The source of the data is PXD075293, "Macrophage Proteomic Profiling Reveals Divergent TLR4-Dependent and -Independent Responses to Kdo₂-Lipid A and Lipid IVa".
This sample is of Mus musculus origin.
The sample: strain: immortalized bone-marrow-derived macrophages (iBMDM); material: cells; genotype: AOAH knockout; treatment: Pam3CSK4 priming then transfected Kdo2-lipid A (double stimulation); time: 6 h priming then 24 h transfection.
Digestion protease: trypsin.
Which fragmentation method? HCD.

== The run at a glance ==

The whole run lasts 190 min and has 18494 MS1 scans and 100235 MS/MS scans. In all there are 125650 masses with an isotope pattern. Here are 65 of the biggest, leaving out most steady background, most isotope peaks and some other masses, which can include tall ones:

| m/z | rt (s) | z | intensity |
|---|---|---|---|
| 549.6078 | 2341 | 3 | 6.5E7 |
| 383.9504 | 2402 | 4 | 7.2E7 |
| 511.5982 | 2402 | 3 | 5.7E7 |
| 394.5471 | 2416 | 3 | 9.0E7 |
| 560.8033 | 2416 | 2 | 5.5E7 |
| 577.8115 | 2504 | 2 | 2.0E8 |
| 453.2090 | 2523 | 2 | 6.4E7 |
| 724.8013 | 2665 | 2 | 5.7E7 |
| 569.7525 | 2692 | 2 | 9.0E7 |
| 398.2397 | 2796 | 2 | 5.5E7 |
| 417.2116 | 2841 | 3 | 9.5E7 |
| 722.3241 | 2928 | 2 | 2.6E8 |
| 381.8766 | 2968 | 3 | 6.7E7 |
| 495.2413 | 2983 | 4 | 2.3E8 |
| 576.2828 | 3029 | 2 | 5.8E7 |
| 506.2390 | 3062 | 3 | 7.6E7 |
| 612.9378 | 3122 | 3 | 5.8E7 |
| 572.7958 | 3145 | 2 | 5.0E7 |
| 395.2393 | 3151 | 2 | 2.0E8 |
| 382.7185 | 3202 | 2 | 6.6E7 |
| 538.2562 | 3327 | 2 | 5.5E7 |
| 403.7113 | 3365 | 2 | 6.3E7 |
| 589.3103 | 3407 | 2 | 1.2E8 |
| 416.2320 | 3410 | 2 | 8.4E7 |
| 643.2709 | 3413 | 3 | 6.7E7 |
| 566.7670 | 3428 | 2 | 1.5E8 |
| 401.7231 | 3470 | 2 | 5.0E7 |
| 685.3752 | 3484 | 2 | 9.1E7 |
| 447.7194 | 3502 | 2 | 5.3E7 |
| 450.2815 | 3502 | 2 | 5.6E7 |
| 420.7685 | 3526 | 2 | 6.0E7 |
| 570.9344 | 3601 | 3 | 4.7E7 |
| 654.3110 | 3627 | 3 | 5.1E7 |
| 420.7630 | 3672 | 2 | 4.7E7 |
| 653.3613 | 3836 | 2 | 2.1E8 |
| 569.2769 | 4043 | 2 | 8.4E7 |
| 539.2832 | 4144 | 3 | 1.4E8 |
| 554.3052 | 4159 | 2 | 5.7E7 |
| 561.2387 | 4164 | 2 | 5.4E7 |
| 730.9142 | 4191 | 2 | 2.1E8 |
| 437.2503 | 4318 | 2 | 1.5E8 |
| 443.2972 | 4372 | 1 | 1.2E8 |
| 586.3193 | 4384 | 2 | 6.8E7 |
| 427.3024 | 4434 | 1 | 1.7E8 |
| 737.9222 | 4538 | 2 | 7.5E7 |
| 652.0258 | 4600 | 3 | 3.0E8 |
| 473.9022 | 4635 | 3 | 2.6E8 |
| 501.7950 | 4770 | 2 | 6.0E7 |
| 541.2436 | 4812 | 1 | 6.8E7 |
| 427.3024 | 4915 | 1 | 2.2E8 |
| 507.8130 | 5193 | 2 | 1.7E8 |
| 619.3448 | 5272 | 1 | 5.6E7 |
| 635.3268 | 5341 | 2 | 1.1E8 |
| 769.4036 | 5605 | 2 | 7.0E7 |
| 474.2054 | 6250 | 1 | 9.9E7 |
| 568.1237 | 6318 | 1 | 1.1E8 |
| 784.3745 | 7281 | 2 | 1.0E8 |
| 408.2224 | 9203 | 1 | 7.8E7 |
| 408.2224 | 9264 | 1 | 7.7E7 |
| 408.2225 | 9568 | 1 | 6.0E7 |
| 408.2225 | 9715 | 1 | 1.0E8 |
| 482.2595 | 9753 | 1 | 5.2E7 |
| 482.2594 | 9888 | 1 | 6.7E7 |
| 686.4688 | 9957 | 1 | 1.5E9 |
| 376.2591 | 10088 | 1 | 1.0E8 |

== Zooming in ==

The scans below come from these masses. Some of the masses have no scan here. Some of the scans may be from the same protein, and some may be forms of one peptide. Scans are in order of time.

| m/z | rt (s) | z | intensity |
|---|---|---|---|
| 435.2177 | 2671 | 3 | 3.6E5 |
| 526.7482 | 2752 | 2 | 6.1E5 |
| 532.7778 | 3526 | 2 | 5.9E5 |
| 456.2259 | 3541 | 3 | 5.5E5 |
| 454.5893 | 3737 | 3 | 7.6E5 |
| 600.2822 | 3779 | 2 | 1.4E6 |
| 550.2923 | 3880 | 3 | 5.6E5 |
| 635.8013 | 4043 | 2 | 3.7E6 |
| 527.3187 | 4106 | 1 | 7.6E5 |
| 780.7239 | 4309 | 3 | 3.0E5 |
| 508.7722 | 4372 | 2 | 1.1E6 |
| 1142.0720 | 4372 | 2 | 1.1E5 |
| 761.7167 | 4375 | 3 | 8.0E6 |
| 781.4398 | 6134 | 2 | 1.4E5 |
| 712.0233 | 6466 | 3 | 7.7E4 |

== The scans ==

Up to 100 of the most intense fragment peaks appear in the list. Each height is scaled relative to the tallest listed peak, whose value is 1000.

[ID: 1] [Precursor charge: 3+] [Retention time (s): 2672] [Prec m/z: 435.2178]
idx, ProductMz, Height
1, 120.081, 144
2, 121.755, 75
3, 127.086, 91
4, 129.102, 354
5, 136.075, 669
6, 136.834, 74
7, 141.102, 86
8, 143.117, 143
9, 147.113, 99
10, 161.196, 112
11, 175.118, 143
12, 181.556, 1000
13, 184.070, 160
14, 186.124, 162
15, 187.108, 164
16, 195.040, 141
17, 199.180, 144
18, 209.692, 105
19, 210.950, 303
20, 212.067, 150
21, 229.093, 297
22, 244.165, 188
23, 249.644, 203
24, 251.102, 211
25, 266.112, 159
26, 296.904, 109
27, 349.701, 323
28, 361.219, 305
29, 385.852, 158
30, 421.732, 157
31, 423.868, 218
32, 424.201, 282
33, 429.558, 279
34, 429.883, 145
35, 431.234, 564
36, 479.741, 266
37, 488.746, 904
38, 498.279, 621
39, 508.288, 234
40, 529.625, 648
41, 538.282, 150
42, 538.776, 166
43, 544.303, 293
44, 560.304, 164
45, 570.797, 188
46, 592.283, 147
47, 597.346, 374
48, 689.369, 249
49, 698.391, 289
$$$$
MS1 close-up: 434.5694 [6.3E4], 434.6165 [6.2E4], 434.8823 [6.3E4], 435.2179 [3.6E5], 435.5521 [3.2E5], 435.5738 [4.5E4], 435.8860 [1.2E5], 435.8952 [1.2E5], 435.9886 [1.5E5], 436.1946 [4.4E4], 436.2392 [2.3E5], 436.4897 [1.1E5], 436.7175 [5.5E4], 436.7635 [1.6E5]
Candidate: NNVDYTVHSVR (confidence 0.99)
From: Tripeptidyl-peptidase 2 (Tpp2, Q64514)
Identified fragments: 175.118: y1 +R, 361.219: y3 +SV, 498.279: y4 +H, 249.644: y4(2+), 597.346: y5 +V, 698.391: y6 +T, 349.701: y6(2+), 431.234: y7(2+) +Y, 488.746: y8(2+) +D, 538.282: y9(2+) +V, 229.093: b2 +NN, 479.741: y8-18(2+), 212.067: b2-17, 187.108: internal SV, 136.075: imm Y

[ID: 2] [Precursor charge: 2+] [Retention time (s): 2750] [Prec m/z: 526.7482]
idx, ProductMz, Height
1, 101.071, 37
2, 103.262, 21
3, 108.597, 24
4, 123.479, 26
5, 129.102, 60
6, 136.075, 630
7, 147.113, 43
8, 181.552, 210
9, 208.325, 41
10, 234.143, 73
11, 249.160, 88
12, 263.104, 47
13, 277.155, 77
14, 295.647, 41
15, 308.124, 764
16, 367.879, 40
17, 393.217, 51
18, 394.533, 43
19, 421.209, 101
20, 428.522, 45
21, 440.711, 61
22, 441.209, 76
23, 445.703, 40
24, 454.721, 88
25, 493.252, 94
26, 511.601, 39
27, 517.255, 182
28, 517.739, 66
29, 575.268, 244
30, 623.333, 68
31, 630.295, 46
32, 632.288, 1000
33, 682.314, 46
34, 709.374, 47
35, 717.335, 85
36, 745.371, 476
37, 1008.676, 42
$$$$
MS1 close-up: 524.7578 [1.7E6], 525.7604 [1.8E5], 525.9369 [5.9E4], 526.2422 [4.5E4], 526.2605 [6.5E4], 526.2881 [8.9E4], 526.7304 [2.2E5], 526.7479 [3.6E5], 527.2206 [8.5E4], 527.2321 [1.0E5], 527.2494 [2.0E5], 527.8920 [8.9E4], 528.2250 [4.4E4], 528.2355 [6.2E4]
Candidate: SGYLGPDESK (confidence 0.99)
From: S-formylglutathione hydrolase (Esd, Q9R0P3)
Identified fragments: 147.113: y1 +K, 234.143: y2 +S, 575.268: y5 +PDE, 632.288: y6 +G, 745.371: y7 +L, 454.721: y8(2+) +Y, 308.124: b3 +SGY, 421.209: b4 +L, 129.102: y1-18, 517.739: p-18(2+), 249.160: internal YL-28, 277.155: internal YL, 136.075: imm Y

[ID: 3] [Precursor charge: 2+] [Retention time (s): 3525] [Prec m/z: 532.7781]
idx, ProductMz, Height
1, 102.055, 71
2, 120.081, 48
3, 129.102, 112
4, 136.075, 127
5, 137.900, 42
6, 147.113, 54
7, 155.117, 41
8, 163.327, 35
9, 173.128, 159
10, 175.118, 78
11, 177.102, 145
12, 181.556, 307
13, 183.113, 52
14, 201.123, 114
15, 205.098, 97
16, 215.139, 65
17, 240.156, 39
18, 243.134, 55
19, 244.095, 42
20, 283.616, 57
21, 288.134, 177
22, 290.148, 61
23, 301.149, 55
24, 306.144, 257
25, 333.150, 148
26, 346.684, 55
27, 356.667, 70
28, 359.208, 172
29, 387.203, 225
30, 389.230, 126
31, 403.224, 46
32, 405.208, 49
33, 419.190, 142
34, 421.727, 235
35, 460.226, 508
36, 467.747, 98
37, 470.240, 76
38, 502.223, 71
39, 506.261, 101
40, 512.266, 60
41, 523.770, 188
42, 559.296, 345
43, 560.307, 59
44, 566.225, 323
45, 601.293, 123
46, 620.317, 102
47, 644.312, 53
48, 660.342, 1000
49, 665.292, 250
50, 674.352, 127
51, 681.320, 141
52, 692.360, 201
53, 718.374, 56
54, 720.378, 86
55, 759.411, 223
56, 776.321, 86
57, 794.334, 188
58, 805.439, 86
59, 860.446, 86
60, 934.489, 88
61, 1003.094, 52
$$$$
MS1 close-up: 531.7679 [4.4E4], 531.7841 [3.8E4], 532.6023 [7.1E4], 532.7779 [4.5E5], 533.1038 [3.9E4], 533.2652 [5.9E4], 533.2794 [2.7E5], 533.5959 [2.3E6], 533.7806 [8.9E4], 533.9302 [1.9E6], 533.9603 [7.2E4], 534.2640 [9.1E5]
Candidate: GFTVTVGNNR (confidence 0.99)
From: Tripeptidyl-peptidase 2 (Tpp2, Q64514)
Identified fragments: 175.118: y1 +R, 460.226: y4 +GNN, 559.296: y5 +V, 660.342: y6 +T, 759.411: y7 +V, 860.446: y8 +T, 205.098: b2 +GF, 306.144: b3 +T, 405.208: b4 +V, 506.261: b5 +T, 421.727: y8-18(2+), 288.134: b3-18, 387.203: b4-18, 177.102: a2, 523.770: p-18(2+), 173.128: internal TV-28, 183.113: internal TV-18, 201.123: internal TV, 120.081: imm F

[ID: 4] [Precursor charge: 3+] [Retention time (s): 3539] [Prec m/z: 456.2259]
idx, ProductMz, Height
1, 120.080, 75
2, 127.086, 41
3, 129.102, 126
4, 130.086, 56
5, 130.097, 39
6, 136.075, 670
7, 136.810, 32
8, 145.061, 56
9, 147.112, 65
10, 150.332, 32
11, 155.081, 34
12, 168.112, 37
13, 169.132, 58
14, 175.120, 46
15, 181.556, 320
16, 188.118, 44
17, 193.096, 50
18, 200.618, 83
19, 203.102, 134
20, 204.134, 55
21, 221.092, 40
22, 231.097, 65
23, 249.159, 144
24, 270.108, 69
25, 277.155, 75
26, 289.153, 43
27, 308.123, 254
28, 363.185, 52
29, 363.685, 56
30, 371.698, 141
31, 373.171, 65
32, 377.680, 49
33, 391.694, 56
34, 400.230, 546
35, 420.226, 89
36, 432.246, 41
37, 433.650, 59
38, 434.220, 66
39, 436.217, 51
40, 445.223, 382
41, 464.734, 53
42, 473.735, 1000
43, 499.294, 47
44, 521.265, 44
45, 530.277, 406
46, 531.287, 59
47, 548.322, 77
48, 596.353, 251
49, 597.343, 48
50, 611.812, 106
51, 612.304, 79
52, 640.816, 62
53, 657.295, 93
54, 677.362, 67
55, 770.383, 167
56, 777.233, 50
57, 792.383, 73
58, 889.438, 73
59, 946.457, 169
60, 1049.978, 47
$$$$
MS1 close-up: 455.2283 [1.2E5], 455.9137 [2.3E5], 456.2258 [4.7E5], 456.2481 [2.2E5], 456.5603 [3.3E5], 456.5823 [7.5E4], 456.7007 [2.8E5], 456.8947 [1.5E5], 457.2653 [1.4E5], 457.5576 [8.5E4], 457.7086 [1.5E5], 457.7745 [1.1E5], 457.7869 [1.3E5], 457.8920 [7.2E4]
Compared with scan 2, the neutral mass is about 314.17 Da heavier. Recurring here: that scan's b3 and y1. Moved by the same mass, divided by the ion's charge: that scan's y2 to 548.322 (y4 here), y5 to 889.438 (y7 here), y6 to 946.457 (y8 here), y8(2+) to 611.812 (y10(2+) here).
Candidate: SGYLGPDESKWK (confidence 0.98)
From: S-formylglutathione hydrolase (Esd, Q9R0P3)
Identified fragments: 147.112: y1 +K, 548.322: y4 +SKW, 677.362: y5 +E, 792.383: y6 +D, 889.438: y7 +P, 445.223: y7(2+), 946.457: y8 +G, 473.735: y8(2+), 530.277: y9(2+) +L, 611.812: y10(2+) +Y, 145.061: b2 +SG, 308.123: b3 +Y, 129.102: y1-18, 130.086: y1-17, 531.287: y4-17, 436.217: y7-18(2+), 464.734: y8-18(2+), 521.265: y9-18(2+), 127.086: internal GP-28, 155.081: internal GP, 193.096: internal GY-28, 221.092: internal GY, 249.159: internal YL-28, 270.108: internal GPD, 277.155: internal YL, 136.075: imm Y

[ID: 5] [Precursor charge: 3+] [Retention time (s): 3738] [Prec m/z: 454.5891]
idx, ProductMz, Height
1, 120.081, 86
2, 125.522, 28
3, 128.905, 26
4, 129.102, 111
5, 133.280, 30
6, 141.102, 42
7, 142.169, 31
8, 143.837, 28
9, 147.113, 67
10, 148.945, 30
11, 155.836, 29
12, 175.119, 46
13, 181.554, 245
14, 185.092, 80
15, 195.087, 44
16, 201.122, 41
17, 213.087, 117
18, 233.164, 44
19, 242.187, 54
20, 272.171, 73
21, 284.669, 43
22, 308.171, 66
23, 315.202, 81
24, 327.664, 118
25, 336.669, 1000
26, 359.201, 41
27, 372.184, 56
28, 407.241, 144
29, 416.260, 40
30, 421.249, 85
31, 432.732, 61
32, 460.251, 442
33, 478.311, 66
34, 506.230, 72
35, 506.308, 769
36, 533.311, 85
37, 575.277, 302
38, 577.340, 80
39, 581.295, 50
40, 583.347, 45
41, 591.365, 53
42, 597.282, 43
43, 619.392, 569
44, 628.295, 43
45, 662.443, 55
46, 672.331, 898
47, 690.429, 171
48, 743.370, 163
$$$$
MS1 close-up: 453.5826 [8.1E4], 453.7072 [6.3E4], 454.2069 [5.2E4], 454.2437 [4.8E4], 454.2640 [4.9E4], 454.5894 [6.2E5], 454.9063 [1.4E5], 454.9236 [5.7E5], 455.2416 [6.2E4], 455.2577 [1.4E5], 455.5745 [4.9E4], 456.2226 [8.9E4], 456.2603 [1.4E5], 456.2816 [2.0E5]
Candidate: HGLVVIAPDTSPR (confidence 0.99)
From: S-formylglutathione hydrolase (Esd, Q9R0P3)
Identified fragments: 175.119: y1 +R, 272.171: y2 +P, 359.201: y3 +S, 460.251: y4 +T, 575.277: y5 +D, 672.331: y6 +P, 336.669: y6(2+), 743.370: y7 +A, 372.184: y7(2+), 195.087: b2 +HG, 308.171: b3 +L, 407.241: b4 +V, 506.308: b5 +V, 619.392: b6 +I, 690.429: b7 +A, 327.664: y6-18(2+), 478.311: a5, 185.092: internal SP, 213.087: internal PD

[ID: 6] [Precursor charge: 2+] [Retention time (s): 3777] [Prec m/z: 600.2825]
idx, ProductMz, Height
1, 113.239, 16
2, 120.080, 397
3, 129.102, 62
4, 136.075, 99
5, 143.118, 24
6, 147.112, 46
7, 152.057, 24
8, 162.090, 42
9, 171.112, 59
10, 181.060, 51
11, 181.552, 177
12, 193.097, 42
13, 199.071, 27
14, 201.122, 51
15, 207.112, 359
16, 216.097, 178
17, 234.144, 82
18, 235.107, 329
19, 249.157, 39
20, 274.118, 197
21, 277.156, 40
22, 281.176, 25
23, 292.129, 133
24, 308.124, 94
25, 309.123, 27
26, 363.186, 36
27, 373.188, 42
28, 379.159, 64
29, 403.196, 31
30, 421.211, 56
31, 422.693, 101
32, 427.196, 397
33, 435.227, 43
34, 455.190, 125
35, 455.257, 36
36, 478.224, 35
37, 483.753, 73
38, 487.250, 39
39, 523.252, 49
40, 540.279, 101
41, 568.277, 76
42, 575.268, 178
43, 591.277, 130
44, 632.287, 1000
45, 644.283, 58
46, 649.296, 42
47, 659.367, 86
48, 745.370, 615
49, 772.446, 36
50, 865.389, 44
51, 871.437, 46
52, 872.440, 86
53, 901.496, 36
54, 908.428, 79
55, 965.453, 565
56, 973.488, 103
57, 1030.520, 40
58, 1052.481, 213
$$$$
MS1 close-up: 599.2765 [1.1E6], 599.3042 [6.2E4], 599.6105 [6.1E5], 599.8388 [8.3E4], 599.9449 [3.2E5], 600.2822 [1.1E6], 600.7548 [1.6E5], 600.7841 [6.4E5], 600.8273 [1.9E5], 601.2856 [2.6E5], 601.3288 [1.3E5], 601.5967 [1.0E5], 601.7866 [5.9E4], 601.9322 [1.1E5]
Relative to scan 2, the neutral mass is about 147.07 Da heavier. Recurring here: scan 2's y1, y2, y5, y6 and y7. Shifted by that mass: that scan's b3 to 455.190 (b4 here), b4 to 568.277 (b5 here).
Candidate: FSGYLGPDESK (confidence 0.99)
From: S-formylglutathione hydrolase (Esd, Q9R0P3)
Identified fragments: 147.112: y1 +K, 234.144: y2 +S, 363.186: y3 +E, 575.268: y5 +PD, 632.287: y6 +G, 745.370: y7 +L, 373.188: y7(2+), 908.428: y8 +Y, 965.453: y9 +G, 1052.481: y10 +S, 235.107: b2 +FS, 292.129: b3 +G, 455.190: b4 +Y, 568.277: b5 +L, 129.102: y1-18, 274.118: b3-18, 207.112: a2, 427.196: a4, 540.279: a5, 591.277: p-18(2+), 143.118: internal LG-28, 171.112: internal LG, 249.157: internal YL-28, 277.156: internal YL, 308.124: internal SGY, 120.080: imm F, 136.075: imm Y

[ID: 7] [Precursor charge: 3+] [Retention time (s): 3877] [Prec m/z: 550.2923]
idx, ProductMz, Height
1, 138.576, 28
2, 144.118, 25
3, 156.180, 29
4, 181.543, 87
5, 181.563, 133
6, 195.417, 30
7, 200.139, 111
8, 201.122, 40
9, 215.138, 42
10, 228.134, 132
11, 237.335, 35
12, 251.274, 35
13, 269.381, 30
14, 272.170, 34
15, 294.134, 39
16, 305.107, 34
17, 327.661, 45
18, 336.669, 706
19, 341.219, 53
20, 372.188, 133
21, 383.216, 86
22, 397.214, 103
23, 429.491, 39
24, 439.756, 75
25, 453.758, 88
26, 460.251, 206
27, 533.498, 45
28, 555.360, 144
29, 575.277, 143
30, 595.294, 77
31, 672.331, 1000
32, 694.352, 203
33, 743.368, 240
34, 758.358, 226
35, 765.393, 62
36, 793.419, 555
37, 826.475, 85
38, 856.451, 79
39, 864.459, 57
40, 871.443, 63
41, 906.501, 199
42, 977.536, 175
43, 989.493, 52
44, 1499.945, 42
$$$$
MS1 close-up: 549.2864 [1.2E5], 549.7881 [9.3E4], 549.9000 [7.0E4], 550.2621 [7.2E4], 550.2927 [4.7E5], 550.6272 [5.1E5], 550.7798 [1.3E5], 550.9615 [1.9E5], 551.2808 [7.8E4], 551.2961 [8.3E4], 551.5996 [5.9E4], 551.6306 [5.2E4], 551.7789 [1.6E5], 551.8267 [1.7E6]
Compared with scan 5, this peptide measures about 287.11 Da heavier. The peaks in common include scan 5's y2, y4, y5, y6, y6(2+), y7 and y7(2+). Moved by the same mass: scan 5's b4 to 694.352 (b7 here), b5 to 793.419 (b8 here), b6 to 906.501 (b9 here), b7 to 977.536 (b10 here).
Candidate: ASEHGLVVIAPDTSPR (confidence 0.99)
From: S-formylglutathione hydrolase (Esd, Q9R0P3)
Identified fragments: 272.170: y2 +PR, 460.251: y4 +TS, 575.277: y5 +D, 672.331: y6 +P, 336.669: y6(2+), 743.368: y7 +A, 372.188: y7(2+), 856.451: y8 +I, 694.352: b7, 793.419: b8 +V, 397.214: b8(2+), 906.501: b9 +I, 453.758: b9(2+), 977.536: b10 +A, 327.661: y6-18(2+)

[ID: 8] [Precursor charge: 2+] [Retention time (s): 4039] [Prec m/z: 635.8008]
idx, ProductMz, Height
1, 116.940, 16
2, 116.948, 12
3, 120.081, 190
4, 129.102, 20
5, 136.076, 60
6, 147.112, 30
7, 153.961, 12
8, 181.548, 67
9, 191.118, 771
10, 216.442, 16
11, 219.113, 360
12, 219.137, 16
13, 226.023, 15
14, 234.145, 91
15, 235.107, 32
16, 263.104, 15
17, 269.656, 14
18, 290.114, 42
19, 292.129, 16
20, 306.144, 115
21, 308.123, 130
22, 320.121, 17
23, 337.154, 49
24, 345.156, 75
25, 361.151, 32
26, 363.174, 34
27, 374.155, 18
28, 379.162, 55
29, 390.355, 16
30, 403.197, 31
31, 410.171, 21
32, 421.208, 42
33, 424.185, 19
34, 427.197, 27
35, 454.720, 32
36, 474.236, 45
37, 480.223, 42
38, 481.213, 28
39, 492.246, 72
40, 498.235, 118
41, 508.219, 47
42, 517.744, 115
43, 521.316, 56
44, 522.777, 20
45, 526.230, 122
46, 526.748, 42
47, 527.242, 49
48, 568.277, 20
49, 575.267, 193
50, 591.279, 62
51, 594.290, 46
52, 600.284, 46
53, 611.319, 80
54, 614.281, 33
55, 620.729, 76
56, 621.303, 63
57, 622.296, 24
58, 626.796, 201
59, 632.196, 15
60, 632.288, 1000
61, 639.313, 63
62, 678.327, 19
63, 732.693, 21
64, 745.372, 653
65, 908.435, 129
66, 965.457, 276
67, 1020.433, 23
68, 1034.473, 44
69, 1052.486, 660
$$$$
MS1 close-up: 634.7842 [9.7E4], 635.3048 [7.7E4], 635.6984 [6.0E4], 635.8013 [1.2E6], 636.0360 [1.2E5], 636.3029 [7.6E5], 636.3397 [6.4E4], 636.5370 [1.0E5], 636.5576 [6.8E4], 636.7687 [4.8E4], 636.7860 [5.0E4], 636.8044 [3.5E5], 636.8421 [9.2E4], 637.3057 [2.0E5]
Compared with scan 6, this peptide measures about 71.04 Da heavier. The peaks in common include that scan's y1, y2, y5, y6, y7, y8, y9 and y10. Shifted by that mass: scan 6's b2 to 306.144 (b3 here), b4 to 526.230 (b5 here), b5 to 639.313 (b6 here).
Candidate: AFSGYLGPDESK (confidence 0.99)
From: S-formylglutathione hydrolase (Esd, Q9R0P3)
Identified fragments: 147.112: y1 +K, 234.145: y2 +S, 575.267: y5 +PDE, 632.288: y6 +G, 745.372: y7 +L, 908.435: y8 +Y, 454.720: y8(2+), 965.457: y9 +G, 1052.486: y10 +S, 526.748: y10(2+), 600.284: y11(2+) +F, 219.113: b2 +AF, 306.144: b3 +S, 526.230: b5 +GY, 639.313: b6 +L, 129.102: y1-18, 614.281: y6-18, 1034.473: y10-18, 517.744: y10-18(2+), 591.279: y11-18(2+), 345.156: b4-18, 508.219: b5-18, 621.303: b6-18, 678.327: b7-18, 191.118: a2, 498.235: a5, 611.319: a6, 626.796: p-18(2+), 235.107: internal FS, 290.114: internal SGY-18, 292.129: internal FSG, 308.123: internal SGY, 421.208: internal SGYL, 120.081: imm F, 136.076: imm Y

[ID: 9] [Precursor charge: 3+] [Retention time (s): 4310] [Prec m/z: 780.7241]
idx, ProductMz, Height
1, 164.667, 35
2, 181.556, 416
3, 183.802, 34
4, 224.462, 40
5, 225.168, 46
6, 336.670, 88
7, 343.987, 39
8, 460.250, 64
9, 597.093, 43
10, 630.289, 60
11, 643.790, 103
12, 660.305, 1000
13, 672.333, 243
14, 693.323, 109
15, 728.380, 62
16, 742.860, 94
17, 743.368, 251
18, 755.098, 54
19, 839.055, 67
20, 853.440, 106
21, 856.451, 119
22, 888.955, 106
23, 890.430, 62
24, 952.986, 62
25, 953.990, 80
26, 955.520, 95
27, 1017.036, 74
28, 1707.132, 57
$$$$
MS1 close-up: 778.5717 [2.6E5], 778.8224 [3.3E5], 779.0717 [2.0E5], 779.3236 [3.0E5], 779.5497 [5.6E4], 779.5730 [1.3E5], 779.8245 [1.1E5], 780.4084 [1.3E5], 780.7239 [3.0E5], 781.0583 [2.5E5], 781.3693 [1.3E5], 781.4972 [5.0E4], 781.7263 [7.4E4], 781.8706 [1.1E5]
Candidate: SGYQQAASEH[+57.0215]GLVVIAPDTSPR (confidence 0.25); else SGYQQAASE[+57.0215]HGLVVIAPDTSPR (confidence 0.15)
These differ only in where the modification sits.
From: S-formylglutathione hydrolase (Esd, Q9R0P3), if the peptide is right
Identified fragments for the first candidate: 460.250: y4, 672.333: y6 +PD, 336.670: y6(2+), 743.368: y7 +A, 856.451: y8 +I, 955.520: y9 +V, 853.440: y16(2+), 888.955: y17(2+) +A, 952.986: y18(2+) +Q, 1017.036: y19(2+) +Q, 643.790: b12(2+), 693.323: b13(2+) +V, 742.860: b14(2+) +V

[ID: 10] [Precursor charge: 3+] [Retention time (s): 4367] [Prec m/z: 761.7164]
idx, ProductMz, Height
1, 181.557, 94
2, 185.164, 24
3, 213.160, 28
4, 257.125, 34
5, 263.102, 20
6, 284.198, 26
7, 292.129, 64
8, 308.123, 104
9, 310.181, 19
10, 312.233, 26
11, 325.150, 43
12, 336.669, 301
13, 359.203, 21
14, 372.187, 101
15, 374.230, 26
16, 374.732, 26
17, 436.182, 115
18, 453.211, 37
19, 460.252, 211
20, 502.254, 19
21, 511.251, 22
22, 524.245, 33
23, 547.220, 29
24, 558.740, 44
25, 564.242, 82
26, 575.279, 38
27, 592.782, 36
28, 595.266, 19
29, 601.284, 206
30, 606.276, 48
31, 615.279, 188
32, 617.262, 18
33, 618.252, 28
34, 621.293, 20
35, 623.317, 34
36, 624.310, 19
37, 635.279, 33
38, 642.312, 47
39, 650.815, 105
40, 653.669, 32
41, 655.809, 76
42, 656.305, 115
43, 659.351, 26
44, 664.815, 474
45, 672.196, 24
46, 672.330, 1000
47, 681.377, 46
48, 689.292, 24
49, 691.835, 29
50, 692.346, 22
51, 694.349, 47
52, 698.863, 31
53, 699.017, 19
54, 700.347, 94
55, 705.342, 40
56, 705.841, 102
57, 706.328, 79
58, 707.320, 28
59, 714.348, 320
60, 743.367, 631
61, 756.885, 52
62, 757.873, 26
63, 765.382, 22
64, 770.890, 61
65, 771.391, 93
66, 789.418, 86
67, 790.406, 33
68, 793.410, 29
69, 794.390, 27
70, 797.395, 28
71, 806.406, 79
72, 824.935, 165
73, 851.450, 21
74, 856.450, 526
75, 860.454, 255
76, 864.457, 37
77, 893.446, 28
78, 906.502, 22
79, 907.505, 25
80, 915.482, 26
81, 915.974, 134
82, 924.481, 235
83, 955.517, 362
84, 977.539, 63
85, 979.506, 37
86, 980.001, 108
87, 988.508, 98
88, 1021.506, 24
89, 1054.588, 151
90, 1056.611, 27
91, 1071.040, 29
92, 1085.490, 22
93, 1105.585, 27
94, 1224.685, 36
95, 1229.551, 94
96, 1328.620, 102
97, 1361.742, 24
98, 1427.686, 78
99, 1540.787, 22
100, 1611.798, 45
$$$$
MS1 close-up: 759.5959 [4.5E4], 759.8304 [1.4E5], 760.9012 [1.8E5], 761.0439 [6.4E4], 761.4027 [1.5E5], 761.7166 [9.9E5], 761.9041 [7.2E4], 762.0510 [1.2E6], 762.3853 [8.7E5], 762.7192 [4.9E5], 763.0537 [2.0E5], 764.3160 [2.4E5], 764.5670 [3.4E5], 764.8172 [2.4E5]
Relative to scan 7, this peptide measures about 634.27 Da heavier. The peaks in common include that scan's y4, y5, y6, y6(2+), y7, y7(2+) and y8. Shifted by that mass, divided by the ion's charge: that scan's b7 to 1328.620 (b13 here), b8 to 1427.686 (b14 here), b8(2+) to 714.348 (b14(2+) here), b9 to 1540.787 (b15 here), b9(2+) to 770.890 (b15(2+) here).
Candidate: SGYQQAASEHGLVVIAPDTSPR (confidence 0.99)
From: S-formylglutathione hydrolase (Esd, Q9R0P3)
Identified fragments: 359.203: y3 +SPR, 460.252: y4 +T, 575.279: y5 +D, 672.330: y6 +P, 336.669: y6(2+), 743.367: y7 +A, 372.187: y7(2+), 856.450: y8 +I, 955.517: y9 +V, 1054.588: y10 +V, 1224.685: y12 +GL, 1361.742: y13 +H, 681.377: y13(2+), 789.418: y15(2+) +SE, 824.935: y16(2+) +A, 860.454: y17(2+) +A, 924.481: y18(2+) +Q, 988.508: y19(2+) +Q, 308.123: b3 +SGY, 436.182: b4 +Q, 564.242: b5 +Q, 635.279: b6 +A, 558.740: b11(2+), 1229.551: b12 +L, 615.279: b12(2+), 1328.620: b13 +V, 664.815: b13(2+), 1427.686: b14 +V, 714.348: b14(2+), 1540.787: b15 +I, 770.890: b15(2+), 1611.798: b16 +A, 806.406: b16(2+), 851.450: y17-18(2+), 915.482: y18-18(2+), 915.974: y18-17(2+), 979.506: y19-18(2+), 980.001: y19-17(2+), 547.220: b5-17, 617.262: b6-18, 618.252: b6-17, 689.292: b7-17, 606.276: b12-18(2+), 655.809: b13-18(2+), 656.305: b13-17(2+), 705.342: b14-18(2+), 705.841: b14-17(2+), 797.395: b16-18(2+), 185.164: internal LV-28, 213.160: internal LV, 257.125: internal QQ, 284.198: internal VIA, 292.129: internal YQ, 771.391: b15(2+)+i

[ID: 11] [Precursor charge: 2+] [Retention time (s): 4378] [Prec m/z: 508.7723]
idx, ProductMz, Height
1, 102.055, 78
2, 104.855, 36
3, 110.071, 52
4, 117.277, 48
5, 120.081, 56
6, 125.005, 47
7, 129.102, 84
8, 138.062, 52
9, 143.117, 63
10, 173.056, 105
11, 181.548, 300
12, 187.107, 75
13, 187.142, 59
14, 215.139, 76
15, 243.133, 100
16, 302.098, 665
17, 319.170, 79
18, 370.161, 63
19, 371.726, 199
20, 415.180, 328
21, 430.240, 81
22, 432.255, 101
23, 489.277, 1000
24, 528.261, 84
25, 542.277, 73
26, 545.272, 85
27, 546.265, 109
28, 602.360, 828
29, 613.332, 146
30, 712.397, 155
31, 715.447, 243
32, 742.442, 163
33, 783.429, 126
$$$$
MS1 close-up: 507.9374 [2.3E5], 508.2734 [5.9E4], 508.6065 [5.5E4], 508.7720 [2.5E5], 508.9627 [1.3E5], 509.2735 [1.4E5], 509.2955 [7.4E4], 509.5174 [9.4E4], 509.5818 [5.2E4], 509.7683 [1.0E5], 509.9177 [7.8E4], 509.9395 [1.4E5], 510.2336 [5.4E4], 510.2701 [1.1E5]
Candidate: DGEIIGLSGR (confidence 0.99)
From: Tripeptidyl-peptidase 2 (Tpp2, Q64514)
Identified fragments: 319.170: y3 +SGR, 432.255: y4 +L, 489.277: y5 +G, 602.360: y6 +I, 715.447: y7 +I, 173.056: b2 +DG, 302.098: b3 +E, 415.180: b4 +I, 528.261: b5 +I, 215.139: internal EI-28, 243.133: internal EI, 102.055: imm E

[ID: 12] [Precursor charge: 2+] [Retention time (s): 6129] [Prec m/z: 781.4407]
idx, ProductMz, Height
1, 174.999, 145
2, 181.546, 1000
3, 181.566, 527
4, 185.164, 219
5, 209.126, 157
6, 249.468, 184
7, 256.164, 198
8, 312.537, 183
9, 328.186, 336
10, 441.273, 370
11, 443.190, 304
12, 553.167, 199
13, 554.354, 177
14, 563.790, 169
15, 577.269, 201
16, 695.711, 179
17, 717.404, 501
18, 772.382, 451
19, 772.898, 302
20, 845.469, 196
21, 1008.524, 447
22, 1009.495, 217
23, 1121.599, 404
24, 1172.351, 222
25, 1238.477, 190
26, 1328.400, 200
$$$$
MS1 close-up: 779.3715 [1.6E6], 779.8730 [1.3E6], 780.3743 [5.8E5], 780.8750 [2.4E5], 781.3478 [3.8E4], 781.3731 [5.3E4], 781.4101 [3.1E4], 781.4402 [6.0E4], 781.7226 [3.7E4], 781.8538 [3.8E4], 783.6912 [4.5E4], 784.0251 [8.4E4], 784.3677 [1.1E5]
Candidate: IVDIIYQPQAVFR (confidence 0.90)
From: Notchless protein homolog 1 (Nle1, Q8VEJ4)
Identified fragments: 1008.524: y8, 1121.599: y9 +I, 328.186: b3 +IVD, 441.273: b4 +I, 554.354: b5 +I, 717.404: b6 +Y, 845.469: b7 +Q, 185.164: a2

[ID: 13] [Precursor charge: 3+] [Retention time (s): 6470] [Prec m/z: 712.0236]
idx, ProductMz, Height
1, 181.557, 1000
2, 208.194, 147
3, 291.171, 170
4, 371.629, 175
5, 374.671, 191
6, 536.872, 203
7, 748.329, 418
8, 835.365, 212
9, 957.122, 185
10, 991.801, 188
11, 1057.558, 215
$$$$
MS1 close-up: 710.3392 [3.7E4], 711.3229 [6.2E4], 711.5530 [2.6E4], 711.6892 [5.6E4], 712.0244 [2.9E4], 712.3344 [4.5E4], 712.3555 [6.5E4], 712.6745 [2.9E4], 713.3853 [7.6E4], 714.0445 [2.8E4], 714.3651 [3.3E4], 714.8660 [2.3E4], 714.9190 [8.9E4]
Candidate: ELIPQYLAELQSPEEM[+15.9949]AR isolated at M+1 (confidence 0.55); else ELIPQYLAELQSP[+15.9949]EEMAR isolated at M+1 (confidence 0.05)
These differ only in where the modification sits.
From: Tubulin-specific chaperone D (Tbcd, Q8BYA0), if the peptide is right
Identified fragments for the first candidate: 748.329: y6, 374.671: y6(2+), 835.365: y7 +S, 1057.558: b9

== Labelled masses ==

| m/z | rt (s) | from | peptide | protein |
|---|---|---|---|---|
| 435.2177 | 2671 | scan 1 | NNVDYTVHSVR | Tpp2 |
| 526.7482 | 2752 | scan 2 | SGYLGPDESK | Esd |
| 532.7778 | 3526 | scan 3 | GFTVTVGNNR | Tpp2 |
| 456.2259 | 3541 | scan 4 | SGYLGPDESKWK | Esd |
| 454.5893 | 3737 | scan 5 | HGLVVIAPDTSPR | Esd |
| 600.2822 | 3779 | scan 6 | FSGYLGPDESK | Esd |
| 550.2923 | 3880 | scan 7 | ASEHGLVVIAPDTSPR | Esd |
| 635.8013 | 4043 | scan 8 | AFSGYLGPDESK | Esd |
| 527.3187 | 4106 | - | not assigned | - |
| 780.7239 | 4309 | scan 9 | SGYQQAASEH[+57.0215]GLVVIAPDTSPR (only a guess) | Esd, if the peptide is right |
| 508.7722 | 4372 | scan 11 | DGEIIGLSGR | Tpp2 |
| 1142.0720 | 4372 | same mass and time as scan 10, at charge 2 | SGYQQAASEHGLVVIAPDTSPR | Esd |
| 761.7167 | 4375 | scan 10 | SGYQQAASEHGLVVIAPDTSPR | Esd |
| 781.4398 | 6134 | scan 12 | IVDIIYQPQAVFR | Nle1 |
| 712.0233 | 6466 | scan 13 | ELIPQYLAELQSPEEM[+15.9949]AR isolated at M+1 (uncertain) | Tbcd, if the peptide is right |

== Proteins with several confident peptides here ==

- Scans 1, 3 and 11: 3 peptides of Tripeptidyl-peptidase 2 (Tpp2, Q64514). These scans cover residues 86-95, 469-479 and 522-531 of its 1262 residues.
- Scans 2, 4, 5, 6, 7, 8 and 10: 7 peptides of S-formylglutathione hydrolase (Esd, Q9R0P3). These scans cover residues 65-86 and 187-200 of its 282 residues. Scan 9 may belong here too.